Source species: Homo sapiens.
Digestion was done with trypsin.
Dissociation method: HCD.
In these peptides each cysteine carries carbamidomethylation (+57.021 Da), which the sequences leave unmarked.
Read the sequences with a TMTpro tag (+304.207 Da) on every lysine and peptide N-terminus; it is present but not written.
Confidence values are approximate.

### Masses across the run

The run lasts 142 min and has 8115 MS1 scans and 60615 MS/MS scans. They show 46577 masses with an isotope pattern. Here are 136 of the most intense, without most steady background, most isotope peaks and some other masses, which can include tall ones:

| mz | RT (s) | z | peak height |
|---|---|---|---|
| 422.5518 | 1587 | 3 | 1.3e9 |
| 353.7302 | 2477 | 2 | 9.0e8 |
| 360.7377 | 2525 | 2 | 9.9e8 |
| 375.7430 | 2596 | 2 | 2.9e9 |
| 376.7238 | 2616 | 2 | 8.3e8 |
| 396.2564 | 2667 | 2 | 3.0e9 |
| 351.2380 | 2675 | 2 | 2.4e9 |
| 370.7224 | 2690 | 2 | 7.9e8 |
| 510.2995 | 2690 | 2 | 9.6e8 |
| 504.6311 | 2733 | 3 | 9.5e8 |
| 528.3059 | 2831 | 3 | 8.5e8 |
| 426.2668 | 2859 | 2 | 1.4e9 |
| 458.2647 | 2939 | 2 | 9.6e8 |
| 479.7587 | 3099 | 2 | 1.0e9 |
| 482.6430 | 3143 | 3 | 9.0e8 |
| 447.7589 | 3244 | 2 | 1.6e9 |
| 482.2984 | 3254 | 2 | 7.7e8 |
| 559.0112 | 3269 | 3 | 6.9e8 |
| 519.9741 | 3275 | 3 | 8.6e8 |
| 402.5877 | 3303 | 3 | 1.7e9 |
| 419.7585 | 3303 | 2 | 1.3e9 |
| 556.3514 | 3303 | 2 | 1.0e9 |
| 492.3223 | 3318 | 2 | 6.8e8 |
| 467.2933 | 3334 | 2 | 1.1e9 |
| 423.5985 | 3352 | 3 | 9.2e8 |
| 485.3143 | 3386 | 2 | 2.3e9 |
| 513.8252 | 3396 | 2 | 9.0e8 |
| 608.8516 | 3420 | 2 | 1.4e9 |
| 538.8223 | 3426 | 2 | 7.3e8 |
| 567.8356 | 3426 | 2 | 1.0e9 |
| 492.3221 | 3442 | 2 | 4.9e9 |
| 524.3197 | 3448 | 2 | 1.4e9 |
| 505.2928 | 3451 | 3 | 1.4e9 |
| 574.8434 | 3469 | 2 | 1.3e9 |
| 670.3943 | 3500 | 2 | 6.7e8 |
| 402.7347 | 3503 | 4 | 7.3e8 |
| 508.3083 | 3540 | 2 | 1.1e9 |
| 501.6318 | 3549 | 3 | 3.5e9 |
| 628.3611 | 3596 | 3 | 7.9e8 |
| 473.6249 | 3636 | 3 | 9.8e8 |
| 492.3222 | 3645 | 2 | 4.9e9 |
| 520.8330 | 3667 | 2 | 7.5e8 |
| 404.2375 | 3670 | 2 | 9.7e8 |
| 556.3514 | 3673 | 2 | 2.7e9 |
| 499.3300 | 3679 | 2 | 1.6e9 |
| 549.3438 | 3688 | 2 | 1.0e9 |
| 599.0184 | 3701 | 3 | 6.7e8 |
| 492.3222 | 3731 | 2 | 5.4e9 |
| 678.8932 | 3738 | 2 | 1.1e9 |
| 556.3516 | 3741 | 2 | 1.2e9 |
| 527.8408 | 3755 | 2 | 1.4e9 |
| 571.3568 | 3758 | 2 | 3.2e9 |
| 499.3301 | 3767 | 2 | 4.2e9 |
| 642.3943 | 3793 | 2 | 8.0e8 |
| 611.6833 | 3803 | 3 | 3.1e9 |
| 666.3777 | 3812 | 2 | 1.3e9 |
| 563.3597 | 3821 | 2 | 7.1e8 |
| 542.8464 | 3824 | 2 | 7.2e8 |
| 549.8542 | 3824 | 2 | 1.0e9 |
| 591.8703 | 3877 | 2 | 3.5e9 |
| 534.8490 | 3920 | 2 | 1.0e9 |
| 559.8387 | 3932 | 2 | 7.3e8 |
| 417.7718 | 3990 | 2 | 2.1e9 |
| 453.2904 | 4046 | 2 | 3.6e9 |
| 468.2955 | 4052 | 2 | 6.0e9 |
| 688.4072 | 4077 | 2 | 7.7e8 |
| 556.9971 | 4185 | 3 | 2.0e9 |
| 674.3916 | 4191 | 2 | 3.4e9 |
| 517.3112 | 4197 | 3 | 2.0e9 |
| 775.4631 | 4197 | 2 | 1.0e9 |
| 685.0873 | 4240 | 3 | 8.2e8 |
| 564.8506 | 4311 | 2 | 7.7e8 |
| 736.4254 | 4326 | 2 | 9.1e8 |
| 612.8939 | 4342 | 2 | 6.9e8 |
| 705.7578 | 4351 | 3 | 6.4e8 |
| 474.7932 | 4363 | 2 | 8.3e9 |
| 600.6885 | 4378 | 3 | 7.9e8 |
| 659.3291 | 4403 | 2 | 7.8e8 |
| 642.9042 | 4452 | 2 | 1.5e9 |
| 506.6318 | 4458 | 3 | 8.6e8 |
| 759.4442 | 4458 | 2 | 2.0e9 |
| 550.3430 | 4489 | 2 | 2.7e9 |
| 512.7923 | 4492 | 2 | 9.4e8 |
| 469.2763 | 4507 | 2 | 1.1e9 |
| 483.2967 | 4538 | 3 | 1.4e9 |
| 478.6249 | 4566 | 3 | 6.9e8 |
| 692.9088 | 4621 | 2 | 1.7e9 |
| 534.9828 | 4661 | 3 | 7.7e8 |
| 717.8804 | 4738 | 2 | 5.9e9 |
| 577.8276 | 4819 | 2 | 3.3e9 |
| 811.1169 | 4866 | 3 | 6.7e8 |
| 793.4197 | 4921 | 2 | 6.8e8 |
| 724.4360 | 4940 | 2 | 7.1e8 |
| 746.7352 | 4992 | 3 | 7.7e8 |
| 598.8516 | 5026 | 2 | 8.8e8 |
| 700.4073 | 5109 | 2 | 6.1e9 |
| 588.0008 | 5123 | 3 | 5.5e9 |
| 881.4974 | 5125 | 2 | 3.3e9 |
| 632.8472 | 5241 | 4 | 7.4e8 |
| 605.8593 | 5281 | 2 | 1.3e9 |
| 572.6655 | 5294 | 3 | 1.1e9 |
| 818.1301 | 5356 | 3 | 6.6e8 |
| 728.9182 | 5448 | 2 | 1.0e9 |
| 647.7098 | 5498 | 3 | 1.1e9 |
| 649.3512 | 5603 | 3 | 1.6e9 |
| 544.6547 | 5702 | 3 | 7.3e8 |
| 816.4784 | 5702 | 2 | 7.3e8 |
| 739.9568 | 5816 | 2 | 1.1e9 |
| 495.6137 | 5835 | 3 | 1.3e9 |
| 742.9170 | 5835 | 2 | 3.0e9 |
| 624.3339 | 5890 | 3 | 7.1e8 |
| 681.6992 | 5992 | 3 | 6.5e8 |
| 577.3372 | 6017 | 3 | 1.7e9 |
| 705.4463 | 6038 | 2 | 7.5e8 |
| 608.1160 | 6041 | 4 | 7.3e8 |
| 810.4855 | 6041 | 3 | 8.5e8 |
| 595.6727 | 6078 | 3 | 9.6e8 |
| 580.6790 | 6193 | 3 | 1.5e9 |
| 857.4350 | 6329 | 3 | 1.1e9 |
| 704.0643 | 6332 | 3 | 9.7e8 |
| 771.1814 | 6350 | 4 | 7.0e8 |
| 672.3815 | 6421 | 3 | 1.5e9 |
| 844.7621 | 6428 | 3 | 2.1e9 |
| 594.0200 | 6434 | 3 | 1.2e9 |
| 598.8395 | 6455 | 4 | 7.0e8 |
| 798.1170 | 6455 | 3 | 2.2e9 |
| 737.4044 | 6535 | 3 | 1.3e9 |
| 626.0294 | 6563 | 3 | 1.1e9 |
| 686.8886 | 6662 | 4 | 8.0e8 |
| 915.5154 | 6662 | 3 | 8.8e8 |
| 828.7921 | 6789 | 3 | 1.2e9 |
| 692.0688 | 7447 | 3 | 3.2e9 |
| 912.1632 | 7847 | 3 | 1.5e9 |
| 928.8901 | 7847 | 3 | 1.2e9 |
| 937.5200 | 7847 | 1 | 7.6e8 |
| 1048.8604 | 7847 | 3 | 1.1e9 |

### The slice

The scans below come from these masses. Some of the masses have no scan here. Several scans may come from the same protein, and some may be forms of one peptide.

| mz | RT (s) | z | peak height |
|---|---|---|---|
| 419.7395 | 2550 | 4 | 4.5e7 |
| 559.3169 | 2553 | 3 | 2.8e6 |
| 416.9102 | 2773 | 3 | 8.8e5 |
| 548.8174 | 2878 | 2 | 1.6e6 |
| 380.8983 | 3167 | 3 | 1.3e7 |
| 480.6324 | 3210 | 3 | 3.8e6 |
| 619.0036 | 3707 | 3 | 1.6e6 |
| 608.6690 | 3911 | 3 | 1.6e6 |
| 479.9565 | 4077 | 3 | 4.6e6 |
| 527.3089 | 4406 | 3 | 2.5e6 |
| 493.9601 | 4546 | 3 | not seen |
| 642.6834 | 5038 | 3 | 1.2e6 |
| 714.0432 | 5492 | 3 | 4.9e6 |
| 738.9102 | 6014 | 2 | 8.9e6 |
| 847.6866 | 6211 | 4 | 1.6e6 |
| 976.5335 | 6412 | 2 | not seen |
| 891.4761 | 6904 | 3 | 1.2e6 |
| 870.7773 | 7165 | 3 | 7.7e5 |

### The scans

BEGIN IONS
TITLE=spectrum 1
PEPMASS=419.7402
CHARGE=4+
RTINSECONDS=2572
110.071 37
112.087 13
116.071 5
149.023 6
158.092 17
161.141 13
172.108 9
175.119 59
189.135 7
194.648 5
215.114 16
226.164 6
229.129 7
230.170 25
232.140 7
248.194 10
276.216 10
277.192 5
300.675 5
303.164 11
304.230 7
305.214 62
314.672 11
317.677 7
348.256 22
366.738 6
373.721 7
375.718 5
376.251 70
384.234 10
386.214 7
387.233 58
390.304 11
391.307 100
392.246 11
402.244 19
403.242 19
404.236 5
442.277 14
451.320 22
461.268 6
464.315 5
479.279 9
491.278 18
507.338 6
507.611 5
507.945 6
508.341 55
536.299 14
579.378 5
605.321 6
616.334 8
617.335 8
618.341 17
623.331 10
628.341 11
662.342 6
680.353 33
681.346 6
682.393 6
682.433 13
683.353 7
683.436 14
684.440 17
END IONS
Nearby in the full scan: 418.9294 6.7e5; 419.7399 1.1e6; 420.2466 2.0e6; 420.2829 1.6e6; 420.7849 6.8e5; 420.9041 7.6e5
Proposed sequence: GNEGVFIM(ox)GK
Conf.: good
Source protein: Beta-sarcoglycan (SGCB, Q16585)
Marked peaks:
y1^2+	226.164
tag ion	305.214
y1	451.320
y2	508.341
b3	605.321
b4	662.342

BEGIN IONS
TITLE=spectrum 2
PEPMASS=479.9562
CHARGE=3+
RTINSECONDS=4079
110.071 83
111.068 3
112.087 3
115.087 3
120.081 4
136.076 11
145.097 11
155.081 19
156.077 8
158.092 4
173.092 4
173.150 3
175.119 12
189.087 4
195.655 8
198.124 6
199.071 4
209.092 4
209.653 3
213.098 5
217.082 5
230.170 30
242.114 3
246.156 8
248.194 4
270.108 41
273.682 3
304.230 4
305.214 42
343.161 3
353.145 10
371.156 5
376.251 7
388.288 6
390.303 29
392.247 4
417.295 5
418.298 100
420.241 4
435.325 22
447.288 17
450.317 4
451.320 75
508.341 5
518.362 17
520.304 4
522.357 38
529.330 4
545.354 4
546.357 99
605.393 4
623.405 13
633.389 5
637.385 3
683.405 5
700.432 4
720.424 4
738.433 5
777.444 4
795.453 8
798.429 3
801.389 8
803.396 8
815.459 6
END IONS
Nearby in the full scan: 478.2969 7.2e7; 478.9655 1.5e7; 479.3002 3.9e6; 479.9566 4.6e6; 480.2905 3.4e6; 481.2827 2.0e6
Proposed sequence: LQPGDTAK
Conf.: firm
Source protein: Pre-mRNA-processing factor 6 (PRPF6, O94906)
Marked peaks:
int TA-CO	145.097
int PG	155.081
int TA	173.092
int DT-CO	189.087
int DT-H2O	199.071
int DT	217.082
int PGD	270.108
tag ion	305.214
int PGDT	371.156
a1	390.303
b1	418.298
y1	451.320
a2	518.362
y2	522.357
b2-NH3	529.330
b2	546.357
y3-H2O	605.393
y3	623.405
b4-NH3	683.405
b4	700.432
y4-H2O	720.424
y4	738.433
y5-H2O	777.444
y5	795.453
b5-NH3	798.429
b5	815.459

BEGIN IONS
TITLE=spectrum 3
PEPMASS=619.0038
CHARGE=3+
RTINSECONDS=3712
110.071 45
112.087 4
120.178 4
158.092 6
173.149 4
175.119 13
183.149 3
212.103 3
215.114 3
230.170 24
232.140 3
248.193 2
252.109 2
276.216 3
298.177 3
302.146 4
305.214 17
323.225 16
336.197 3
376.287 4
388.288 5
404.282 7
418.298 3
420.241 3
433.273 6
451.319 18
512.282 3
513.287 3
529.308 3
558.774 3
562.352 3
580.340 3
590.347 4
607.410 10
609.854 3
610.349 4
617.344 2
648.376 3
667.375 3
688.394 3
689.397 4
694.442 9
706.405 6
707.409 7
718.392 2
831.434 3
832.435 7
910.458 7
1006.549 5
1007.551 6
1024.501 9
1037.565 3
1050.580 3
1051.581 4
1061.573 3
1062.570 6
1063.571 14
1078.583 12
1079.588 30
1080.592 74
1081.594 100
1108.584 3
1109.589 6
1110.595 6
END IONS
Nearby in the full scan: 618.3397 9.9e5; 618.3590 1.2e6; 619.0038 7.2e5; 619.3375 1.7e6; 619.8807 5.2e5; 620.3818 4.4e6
Proposed sequence: QFSAGDNHSGVK
Conf.: firm
Source protein: Sushi domain-containing protein 5 (SUSD5, O60279)
Marked peaks:
Imm-H	110.071
tag ion	305.214
b1	433.273
y1	451.319
b2	580.340
y3	607.410
b3	667.375
y4	694.442
b6	910.458
b7	1024.501

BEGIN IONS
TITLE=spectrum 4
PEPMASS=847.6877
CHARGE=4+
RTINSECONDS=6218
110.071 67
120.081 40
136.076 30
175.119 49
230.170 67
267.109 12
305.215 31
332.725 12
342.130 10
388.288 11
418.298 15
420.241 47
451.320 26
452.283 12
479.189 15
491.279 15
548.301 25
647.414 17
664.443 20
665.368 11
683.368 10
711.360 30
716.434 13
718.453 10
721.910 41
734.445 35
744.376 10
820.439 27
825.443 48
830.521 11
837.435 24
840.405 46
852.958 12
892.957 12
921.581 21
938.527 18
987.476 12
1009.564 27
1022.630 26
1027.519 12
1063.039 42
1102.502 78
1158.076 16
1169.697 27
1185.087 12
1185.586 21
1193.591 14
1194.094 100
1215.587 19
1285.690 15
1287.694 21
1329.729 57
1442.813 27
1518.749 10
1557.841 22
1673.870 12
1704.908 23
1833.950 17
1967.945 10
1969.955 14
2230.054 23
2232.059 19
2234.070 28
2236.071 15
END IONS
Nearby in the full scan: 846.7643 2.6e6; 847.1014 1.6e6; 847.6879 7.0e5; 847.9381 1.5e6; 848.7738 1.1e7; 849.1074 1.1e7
Proposed sequence: FTGTNIAPDEHVQPQLMFDYDGKR
Conf.: good
Source protein: Pre-mRNA-splicing factor SLU7 (SLU7, O95391)
Marked peaks:
Imm-H	110.071
Imm-F	120.081
Imm-Y	136.076
y1	175.119
tag ion	305.215
y3^2+	332.725
int PDE	342.130
b1	452.283
int PDEH	479.189
y3-NH3	647.414
y3	664.443
b11^2+	744.376
b5	825.443
y11^2+	837.435
y12-NH3^2+	892.957
b6	938.527
b7	1009.564
y11	1673.870

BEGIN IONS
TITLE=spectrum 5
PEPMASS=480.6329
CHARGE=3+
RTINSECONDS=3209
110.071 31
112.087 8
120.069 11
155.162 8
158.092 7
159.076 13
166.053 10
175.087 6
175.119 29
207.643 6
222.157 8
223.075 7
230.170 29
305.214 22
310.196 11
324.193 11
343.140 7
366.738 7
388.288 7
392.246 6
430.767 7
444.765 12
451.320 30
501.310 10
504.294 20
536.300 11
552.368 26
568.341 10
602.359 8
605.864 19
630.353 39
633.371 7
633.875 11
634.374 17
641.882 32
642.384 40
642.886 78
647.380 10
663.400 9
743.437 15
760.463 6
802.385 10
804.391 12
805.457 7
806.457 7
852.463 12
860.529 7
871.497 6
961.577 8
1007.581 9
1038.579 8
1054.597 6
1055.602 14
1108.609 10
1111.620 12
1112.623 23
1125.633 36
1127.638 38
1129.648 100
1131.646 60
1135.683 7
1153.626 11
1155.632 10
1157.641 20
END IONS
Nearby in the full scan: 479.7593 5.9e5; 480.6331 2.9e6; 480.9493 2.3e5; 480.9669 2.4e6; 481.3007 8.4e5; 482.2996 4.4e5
Proposed sequence: RGELQTK
Conf.: firm
Source protein: Zinc finger CCCH domain-containing protein 11A (ZC3H11A, O75152)
Marked peaks:
Imm-R-NH3	112.087
tag ion	305.214
b3^2+	324.193
b5^2+	444.765
y1	451.320
b2-NH3	501.310
y2	552.368
b3-NH3	630.353
b3	647.380
y3-NH3	663.400
b4-NH3	743.437
b4	760.463
b5-NH3	871.497

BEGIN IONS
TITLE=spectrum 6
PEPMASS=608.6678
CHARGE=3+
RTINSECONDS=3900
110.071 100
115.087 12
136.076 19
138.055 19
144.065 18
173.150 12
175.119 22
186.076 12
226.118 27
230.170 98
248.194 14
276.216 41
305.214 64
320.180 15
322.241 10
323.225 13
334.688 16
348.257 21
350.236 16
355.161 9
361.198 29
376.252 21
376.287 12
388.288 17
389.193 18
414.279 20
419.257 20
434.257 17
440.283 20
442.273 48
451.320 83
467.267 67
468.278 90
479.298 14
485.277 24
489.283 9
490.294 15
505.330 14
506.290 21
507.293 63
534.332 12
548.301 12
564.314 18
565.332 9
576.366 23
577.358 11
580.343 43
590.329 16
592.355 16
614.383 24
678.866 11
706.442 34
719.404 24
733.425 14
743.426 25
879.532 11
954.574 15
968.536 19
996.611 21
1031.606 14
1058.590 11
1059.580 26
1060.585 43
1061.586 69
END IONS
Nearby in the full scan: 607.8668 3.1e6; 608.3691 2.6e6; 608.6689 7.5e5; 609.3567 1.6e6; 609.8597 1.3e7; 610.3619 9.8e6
Proposed sequence: YPPGHPQEYK
Conf.: firm
Source protein: Anoctamin-6 (ANO6, Q4KMQ2)
Marked peaks:
Imm-H	110.071
Imm-Y	136.076
tag ion	305.214
int PQE	355.161
int PPGH	389.193
a1	440.283
y1	451.320
b1	468.278
b2	565.332
y2	614.383
y9^2+	678.866
b4	719.404
y3	743.426
y5	968.536

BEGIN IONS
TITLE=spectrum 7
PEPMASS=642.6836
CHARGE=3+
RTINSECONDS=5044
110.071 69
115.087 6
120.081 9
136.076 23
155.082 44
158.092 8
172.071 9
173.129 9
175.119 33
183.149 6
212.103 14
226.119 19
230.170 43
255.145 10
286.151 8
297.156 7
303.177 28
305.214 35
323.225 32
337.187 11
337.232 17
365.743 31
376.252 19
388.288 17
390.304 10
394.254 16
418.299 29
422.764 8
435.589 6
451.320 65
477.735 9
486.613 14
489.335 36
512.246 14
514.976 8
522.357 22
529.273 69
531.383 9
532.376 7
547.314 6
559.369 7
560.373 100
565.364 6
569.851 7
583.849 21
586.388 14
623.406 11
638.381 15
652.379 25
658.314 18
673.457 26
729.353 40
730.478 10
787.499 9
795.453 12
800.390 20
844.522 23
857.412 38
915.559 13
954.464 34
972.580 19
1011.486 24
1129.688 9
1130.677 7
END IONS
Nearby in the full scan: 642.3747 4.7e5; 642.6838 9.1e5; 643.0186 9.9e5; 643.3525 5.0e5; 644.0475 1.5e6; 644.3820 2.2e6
Proposed sequence: LAALGGGAGPGAAEPEQR
Conf.: firm
Source protein: Taperin (TPRN, Q4KMQ1)
Marked peaks:
int GP	155.082
y1-NH3	158.092
int GGG	172.071
y1	175.119
int GPG	212.103
int AGP	226.119
y2-NH3	286.151
int PGAA	297.156
y2	303.177
tag ion	305.214
a1	390.304
b1	418.299
y9^2+	477.735
b2	489.335
y4-NH3	512.246
y4	529.273
a3	532.376
b3	560.373
y5	658.314
b4	673.457
y6	729.353
b5	730.478
b6	787.499
y7	800.390
b7	844.522
y8	857.412
b8	915.559
y9	954.464
b9	972.580
y10	1011.486

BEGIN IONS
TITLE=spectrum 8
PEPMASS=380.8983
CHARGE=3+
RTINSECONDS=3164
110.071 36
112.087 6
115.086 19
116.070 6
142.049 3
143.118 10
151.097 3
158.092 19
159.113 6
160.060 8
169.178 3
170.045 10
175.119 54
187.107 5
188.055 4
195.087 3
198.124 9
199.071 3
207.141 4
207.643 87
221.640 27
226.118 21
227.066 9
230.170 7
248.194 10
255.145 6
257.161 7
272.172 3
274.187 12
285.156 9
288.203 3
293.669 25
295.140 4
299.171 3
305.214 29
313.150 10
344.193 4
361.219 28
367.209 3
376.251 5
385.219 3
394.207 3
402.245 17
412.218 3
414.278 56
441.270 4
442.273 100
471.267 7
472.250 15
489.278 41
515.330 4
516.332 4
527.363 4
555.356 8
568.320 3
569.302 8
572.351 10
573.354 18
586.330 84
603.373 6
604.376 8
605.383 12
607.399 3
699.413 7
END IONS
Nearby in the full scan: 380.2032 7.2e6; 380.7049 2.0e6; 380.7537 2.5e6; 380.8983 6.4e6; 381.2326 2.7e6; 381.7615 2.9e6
Proposed sequence: HLPQSVR
Conf.: firm
Source protein: Pre-mRNA-processing factor 6 (PRPF6, O94906)
Marked peaks:
Imm-H	110.071
Imm-R-NH3	112.087
y1-NH3	158.092
int SV-CO	159.113
y1	175.119
int SV	187.107
int PQ-CO	198.124
b1^2+	221.640
int PQ	226.118
y2-NH3	257.161
y2	274.187
y5-NH3^2+	285.156
y5^2+	293.669
int PQS-H2O	295.140
tag ion	305.214
int PQS	313.150
y3-NH3	344.193
y3	361.219
int PQSV	412.218
a1	414.278
b1	442.273
y4-H2O	471.267
y4-NH3	472.250
y4	489.278
a2	527.363
b2	555.356
y5-H2O	568.320
y5-NH3	569.302
y5	586.330
y6	699.413

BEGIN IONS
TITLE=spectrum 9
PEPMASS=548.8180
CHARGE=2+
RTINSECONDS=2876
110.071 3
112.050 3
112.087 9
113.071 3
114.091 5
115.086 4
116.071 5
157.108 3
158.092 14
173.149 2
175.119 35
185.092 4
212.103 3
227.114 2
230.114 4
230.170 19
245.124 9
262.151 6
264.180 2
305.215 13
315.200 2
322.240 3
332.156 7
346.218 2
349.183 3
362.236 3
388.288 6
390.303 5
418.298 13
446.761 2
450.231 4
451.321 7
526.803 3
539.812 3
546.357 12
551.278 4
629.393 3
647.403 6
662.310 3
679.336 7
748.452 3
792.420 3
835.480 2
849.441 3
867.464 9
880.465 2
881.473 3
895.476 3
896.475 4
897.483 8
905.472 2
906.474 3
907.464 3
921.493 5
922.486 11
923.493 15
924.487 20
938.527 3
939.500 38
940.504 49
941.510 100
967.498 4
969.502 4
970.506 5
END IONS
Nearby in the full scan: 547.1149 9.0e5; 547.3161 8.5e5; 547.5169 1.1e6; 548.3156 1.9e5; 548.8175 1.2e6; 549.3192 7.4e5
Proposed sequence: LQTTSSR
Conf.: firm
Source protein: GRAM domain-containing protein 4 (GRAMD4, Q6IC98)
Marked peaks:
Imm-R-NH3	112.087
y1-H2O	157.108
y1-NH3	158.092
y1	175.119
y2-NH3	245.124
y2	262.151
tag ion	305.215
y3-NH3	332.156
y3	349.183
a1	390.303
b1	418.298
y4	450.231
p-H2O^2+	539.812
b2	546.357
y5	551.278
b3-H2O	629.393
b3	647.403
y6-NH3	662.310
y6	679.336
b4	748.452
b5	835.480

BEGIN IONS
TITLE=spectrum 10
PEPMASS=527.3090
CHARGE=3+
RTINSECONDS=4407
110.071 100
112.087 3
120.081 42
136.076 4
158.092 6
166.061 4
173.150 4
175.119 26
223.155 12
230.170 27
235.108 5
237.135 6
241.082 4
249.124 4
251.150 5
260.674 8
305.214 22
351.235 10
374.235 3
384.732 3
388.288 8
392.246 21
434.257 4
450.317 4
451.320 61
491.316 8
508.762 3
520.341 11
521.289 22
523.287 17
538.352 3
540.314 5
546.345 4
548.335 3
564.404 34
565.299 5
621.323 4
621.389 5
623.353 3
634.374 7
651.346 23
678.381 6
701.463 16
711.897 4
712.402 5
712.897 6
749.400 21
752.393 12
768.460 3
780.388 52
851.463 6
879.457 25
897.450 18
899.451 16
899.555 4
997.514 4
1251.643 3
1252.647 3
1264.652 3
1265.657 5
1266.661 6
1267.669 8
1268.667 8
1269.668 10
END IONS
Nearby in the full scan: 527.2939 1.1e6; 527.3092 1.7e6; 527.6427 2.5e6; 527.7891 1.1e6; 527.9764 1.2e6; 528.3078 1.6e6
Proposed sequence: SMQEVHIK
Conf.: firm
Source protein: Zinc finger CCCH domain-containing protein 11A (ZC3H11A, O75152)
Marked peaks:
Imm-H	110.071
int HI-CO	223.155
int VH	237.135
int HI	251.150
tag ion	305.214
y3^2+	351.235
b1	392.246
y1	451.320
b6^2+	508.762
b2	523.287
y2	564.404
b7^2+	565.299
a3	623.353
b3	651.346
y3	701.463
a4	752.393
b4	780.388
a5	851.463
b5	879.457

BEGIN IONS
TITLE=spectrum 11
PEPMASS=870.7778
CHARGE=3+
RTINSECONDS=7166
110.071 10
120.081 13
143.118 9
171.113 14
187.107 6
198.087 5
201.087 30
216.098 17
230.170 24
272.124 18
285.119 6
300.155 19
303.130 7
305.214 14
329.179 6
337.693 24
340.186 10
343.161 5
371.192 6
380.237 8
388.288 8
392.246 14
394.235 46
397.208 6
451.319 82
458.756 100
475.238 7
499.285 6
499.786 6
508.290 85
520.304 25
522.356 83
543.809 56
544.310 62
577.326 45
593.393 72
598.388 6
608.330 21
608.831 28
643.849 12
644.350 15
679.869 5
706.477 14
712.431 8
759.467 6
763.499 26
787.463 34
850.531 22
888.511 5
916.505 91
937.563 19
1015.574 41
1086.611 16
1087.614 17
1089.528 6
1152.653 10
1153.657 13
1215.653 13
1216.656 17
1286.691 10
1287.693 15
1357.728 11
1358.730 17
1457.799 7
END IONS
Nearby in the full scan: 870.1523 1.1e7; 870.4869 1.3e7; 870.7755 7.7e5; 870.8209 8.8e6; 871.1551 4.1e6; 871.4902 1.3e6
Proposed sequence: WASENGASVEGFEMVNFK
Conf.: tentative
Source protein: Actin-histidine N-methyltransferase (SETD3, Q86TU7), if the peptide is right
Marked peaks:
Imm-F	120.081
tag ion	305.214
y1	451.319
b2-H2O	544.310
y2	598.388
y3	712.431
b8-H2O	1089.528
Likely interfering peptide: SQGPLEVAEAAVSQSSGLAAK, 3+, precursor 870.15. Ions: b2 520.304, y2 522.356, b3 577.326, y3 593.393, y4 706.477, y5 763.499, b5 787.463, y6 850.531, b6 916.505, y7 937.563, b7 1015.574, b8 1086.611, y9 1152.653, b9 1215.653, b10 1286.691, b11 1357.728

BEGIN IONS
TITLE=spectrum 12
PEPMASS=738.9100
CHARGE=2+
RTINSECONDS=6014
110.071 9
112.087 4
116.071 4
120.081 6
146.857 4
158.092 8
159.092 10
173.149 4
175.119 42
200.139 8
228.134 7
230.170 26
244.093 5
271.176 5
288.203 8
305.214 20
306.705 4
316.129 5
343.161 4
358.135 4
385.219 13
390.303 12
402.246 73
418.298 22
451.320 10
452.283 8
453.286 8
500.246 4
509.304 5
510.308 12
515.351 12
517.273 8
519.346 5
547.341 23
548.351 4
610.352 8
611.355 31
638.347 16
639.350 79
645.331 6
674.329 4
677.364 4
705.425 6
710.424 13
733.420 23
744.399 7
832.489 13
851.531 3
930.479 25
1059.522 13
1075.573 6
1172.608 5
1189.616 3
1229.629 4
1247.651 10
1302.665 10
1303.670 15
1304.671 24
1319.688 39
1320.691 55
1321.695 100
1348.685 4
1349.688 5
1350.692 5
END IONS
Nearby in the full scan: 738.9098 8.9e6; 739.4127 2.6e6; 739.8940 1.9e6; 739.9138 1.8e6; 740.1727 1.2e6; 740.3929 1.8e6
Proposed sequence: LEWVQDNIR
Conf.: firm
Source protein: Pre-mRNA-processing factor 6 (PRPF6, O94906)
Marked peaks:
Imm-R-NH3	112.087
y1-NH3	158.092
Imm-W	159.092
y1	175.119
y2-NH3	271.176
y2	288.203
tag ion	305.214
int VQD	343.161
int QDN	358.135
y3-NH3	385.219
a1	390.303
y3	402.246
b1	418.298
y4-NH3	500.246
y4	517.273
a2	519.346
b2	547.341
y5	645.331
a3	705.425
b3	733.420
y6	744.399
b4	832.489
y7	930.479
y8	1059.522
b6	1075.573
b7	1189.616

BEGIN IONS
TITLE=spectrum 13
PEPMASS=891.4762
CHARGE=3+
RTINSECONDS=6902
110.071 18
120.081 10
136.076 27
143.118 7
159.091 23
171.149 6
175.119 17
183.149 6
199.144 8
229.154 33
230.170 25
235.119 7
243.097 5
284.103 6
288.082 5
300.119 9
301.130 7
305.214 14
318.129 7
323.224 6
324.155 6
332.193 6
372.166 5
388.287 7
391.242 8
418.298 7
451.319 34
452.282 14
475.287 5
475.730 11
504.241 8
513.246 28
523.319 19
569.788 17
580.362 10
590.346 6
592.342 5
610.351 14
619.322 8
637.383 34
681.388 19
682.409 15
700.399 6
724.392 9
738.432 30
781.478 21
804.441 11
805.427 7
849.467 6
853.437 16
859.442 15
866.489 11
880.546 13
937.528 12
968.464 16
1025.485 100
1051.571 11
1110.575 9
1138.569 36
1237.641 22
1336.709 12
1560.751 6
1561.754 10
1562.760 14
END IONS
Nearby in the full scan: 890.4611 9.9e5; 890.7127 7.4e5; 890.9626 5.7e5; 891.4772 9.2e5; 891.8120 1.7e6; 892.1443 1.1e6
Proposed sequence: FASAGDDGIVVVWNAQTGEK
Conf.: firm
Source protein: WD repeat-containing protein 41 (WDR41, Q9HAD4)
Marked peaks:
Imm-F	120.081
Imm-W	159.091
int VV-CO	171.149
int VV	199.144
int GDD	288.082
int WN	301.130
tag ion	305.214
int WNA	372.166
y1	451.319
b1	452.282
b2	523.319
y2	580.362
b3-H2O	592.342
b3	610.351
y8^2+	619.322
y3	637.383
b4	681.388
y4	738.432
y5-NH3	849.467
b6	853.437
y5	866.489
y6	937.528
b7	968.464
b8	1025.485
y7	1051.571
a9	1110.575
b9	1138.569
b10	1237.641
b11	1336.709

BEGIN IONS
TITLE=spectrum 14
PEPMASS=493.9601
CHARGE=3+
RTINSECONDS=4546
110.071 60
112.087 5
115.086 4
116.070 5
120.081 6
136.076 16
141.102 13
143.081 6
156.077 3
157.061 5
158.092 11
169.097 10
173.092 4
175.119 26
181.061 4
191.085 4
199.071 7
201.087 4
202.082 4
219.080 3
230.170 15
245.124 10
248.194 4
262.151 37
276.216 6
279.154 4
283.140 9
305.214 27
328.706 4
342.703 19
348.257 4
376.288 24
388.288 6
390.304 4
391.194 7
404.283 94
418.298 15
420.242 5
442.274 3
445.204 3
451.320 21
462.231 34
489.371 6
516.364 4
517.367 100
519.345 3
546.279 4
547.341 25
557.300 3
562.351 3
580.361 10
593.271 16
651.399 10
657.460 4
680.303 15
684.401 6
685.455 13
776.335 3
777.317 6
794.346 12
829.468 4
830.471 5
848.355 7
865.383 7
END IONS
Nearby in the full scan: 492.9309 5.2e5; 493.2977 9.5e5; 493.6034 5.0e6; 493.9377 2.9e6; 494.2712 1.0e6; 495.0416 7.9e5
Proposed sequence: EPQGLAEK
Conf.: good
Source protein: WD repeat-containing protein 41 (WDR41, Q9HAD4)
Marked peaks:
tag ion	305.214
y1	451.320
y2-H2O	562.351
y2	580.361
y3	651.399
b5	829.468

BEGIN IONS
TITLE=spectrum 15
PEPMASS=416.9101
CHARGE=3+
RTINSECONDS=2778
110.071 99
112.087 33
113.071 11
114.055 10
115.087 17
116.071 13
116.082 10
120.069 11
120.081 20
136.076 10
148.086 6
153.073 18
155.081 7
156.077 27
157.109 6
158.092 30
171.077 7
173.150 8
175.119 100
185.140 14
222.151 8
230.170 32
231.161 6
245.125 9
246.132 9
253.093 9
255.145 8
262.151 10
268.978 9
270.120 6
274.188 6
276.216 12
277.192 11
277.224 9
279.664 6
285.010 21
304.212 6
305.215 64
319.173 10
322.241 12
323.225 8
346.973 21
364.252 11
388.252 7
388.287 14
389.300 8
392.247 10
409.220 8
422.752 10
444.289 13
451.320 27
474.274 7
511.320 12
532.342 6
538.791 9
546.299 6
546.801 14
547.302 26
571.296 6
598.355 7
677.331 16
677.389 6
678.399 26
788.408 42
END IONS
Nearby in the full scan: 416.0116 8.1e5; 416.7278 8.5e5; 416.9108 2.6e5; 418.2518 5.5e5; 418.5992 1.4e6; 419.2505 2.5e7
Proposed sequence: RPGTQMVR
Conf.: firm
Source protein: Glutamine and serine-rich protein 1 (QSER1, Q2KHR3)
Marked peaks:
Imm-R-NH3	112.087
y1-H2O	157.109
y1-NH3	158.092
y1	175.119
b1^2+	231.161
y2	274.188
tag ion	305.215
b5^2+	422.752
y7	788.408

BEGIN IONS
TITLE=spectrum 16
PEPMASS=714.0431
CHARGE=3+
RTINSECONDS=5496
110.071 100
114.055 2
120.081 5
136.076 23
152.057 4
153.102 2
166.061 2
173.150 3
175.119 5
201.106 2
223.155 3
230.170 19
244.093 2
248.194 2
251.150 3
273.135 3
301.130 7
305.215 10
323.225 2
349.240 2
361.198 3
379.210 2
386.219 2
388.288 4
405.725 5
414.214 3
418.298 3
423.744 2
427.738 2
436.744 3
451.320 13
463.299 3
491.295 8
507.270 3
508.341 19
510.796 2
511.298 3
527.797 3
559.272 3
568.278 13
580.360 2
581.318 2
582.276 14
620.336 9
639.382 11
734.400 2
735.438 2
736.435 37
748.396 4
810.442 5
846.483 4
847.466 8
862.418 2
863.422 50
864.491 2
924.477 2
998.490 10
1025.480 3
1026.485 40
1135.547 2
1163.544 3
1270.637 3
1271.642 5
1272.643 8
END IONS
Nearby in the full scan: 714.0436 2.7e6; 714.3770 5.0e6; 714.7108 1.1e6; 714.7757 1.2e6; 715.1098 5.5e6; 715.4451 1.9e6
Proposed sequence: WEQDYHLQPMGK
Conf.: firm
Source protein: Anoctamin-6 (ANO6, Q4KMQ2)
Marked peaks:
Imm-H	110.071
Imm-Y	136.076
int HL-CO	223.155
int QD	244.093
int HL	251.150
int YH-CO	273.135
int YH	301.130
tag ion	305.215
int HLQ	379.210
int YHL	414.214
y1	451.320
a1	463.299
b1	491.295
y2	508.341
b6^2+	582.276
b2	620.336
y3	639.382
y4	736.435
b3	748.396
y5-NH3	847.466
b4	863.422
y5	864.491
a5	998.490
b5	1026.485
a6	1135.547
b6	1163.544

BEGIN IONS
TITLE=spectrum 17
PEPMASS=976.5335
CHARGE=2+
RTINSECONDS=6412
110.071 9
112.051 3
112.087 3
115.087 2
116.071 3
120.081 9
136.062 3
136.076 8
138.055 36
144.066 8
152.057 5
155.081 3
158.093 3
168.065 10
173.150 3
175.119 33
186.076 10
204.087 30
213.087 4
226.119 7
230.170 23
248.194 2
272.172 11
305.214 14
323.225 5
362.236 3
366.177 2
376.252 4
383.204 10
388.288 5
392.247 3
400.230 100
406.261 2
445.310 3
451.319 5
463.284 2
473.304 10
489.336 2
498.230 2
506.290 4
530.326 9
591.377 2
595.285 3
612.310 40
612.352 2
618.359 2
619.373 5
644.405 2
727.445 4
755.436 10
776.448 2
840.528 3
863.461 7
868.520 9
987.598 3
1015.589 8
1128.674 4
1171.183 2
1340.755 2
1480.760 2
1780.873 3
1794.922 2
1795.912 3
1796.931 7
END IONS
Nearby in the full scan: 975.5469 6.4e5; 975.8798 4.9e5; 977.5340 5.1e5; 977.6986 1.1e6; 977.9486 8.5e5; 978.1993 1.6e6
Proposed sequence: PAGPQLFLPDPDPQR
Conf.: firm
Source protein: Protein PAXX (PAXX, Q9BUH6)
Marked peaks:
Imm-R-NH3	112.087
Imm-F	120.081
int GP	155.081
y1-NH3	158.093
y1	175.119
int PD	213.087
int PQ	226.119
tag ion	305.214
y3-NH3	383.204
y3	400.230
a2	445.310
b2	473.304
y4-NH3	498.230
b3	530.326
y5-NH3	595.285
y5	612.310
a5	727.445
b5	755.436
a6	840.528
b6	868.520
a7	987.598
b7	1015.589
b8	1128.674
b10	1340.755

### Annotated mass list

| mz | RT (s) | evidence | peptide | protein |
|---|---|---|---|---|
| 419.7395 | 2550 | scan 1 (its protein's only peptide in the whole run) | GNEGVFIM(ox)GK | SGCB (rests on one peptide) |
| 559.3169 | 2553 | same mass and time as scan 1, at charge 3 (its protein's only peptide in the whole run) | GNEGVFIM(ox)GK | SGCB (rests on one peptide) |
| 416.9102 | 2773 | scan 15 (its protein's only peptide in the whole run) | RPGTQMVR | QSER1 (rests on one peptide) |
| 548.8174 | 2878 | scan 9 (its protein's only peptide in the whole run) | LQTTSSR | GRAMD4 (rests on one peptide) |
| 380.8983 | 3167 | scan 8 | HLPQSVR | PRPF6 |
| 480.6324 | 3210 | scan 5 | RGELQTK | ZC3H11A |
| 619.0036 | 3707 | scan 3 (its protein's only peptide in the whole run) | QFSAGDNHSGVK | SUSD5 (rests on one peptide) |
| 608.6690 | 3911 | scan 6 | YPPGHPQEYK | ANO6 |
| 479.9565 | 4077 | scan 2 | LQPGDTAK | PRPF6 |
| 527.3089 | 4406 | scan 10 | SMQEVHIK | ZC3H11A |
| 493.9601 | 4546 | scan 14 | EPQGLAEK | WDR41 |
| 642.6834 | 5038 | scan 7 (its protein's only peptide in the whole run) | LAALGGGAGPGAAEPEQR | TPRN (rests on one peptide) |
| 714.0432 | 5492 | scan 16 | WEQDYHLQPMGK | ANO6 |
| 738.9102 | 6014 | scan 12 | LEWVQDNIR | PRPF6 |
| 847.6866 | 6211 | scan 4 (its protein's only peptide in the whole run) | FTGTNIAPDEHVQPQLMFDYDGKR | SLU7 (rests on one peptide) |
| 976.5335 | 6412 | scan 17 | PAGPQLFLPDPDPQR | PAXX |
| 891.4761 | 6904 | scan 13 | FASAGDDGIVVVWNAQTGEK | WDR41 |
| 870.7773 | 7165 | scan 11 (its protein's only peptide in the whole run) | WASENGASVEGFEMVNFK (uncertain) | SETD3, if the peptide is right (rests on one peptide) |

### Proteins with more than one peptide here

- Scans 2, 8 and 12: 3 peptides of Pre-mRNA-processing factor 6 (PRPF6, O94906). These scans cover residues 352-359, 368-374 and 684-692 of its 941 residues.
- Scans 5 and 10: 2 peptides of Zinc finger CCCH domain-containing protein 11A (ZC3H11A, O75152). These scans cover residues 373-379 and 465-472 of its 810 residues.
- Scans 6 and 16: 2 peptides of Anoctamin-6 (ANO6, Q4KMQ2). These scans cover residues 649-660 and 813-822 of its 910 residues.
- Scans 13 and 14: 2 peptides of WD repeat-containing protein 41 (WDR41, Q9HAD4). These scans cover residues 11-18 and 57-76 of its 459 residues.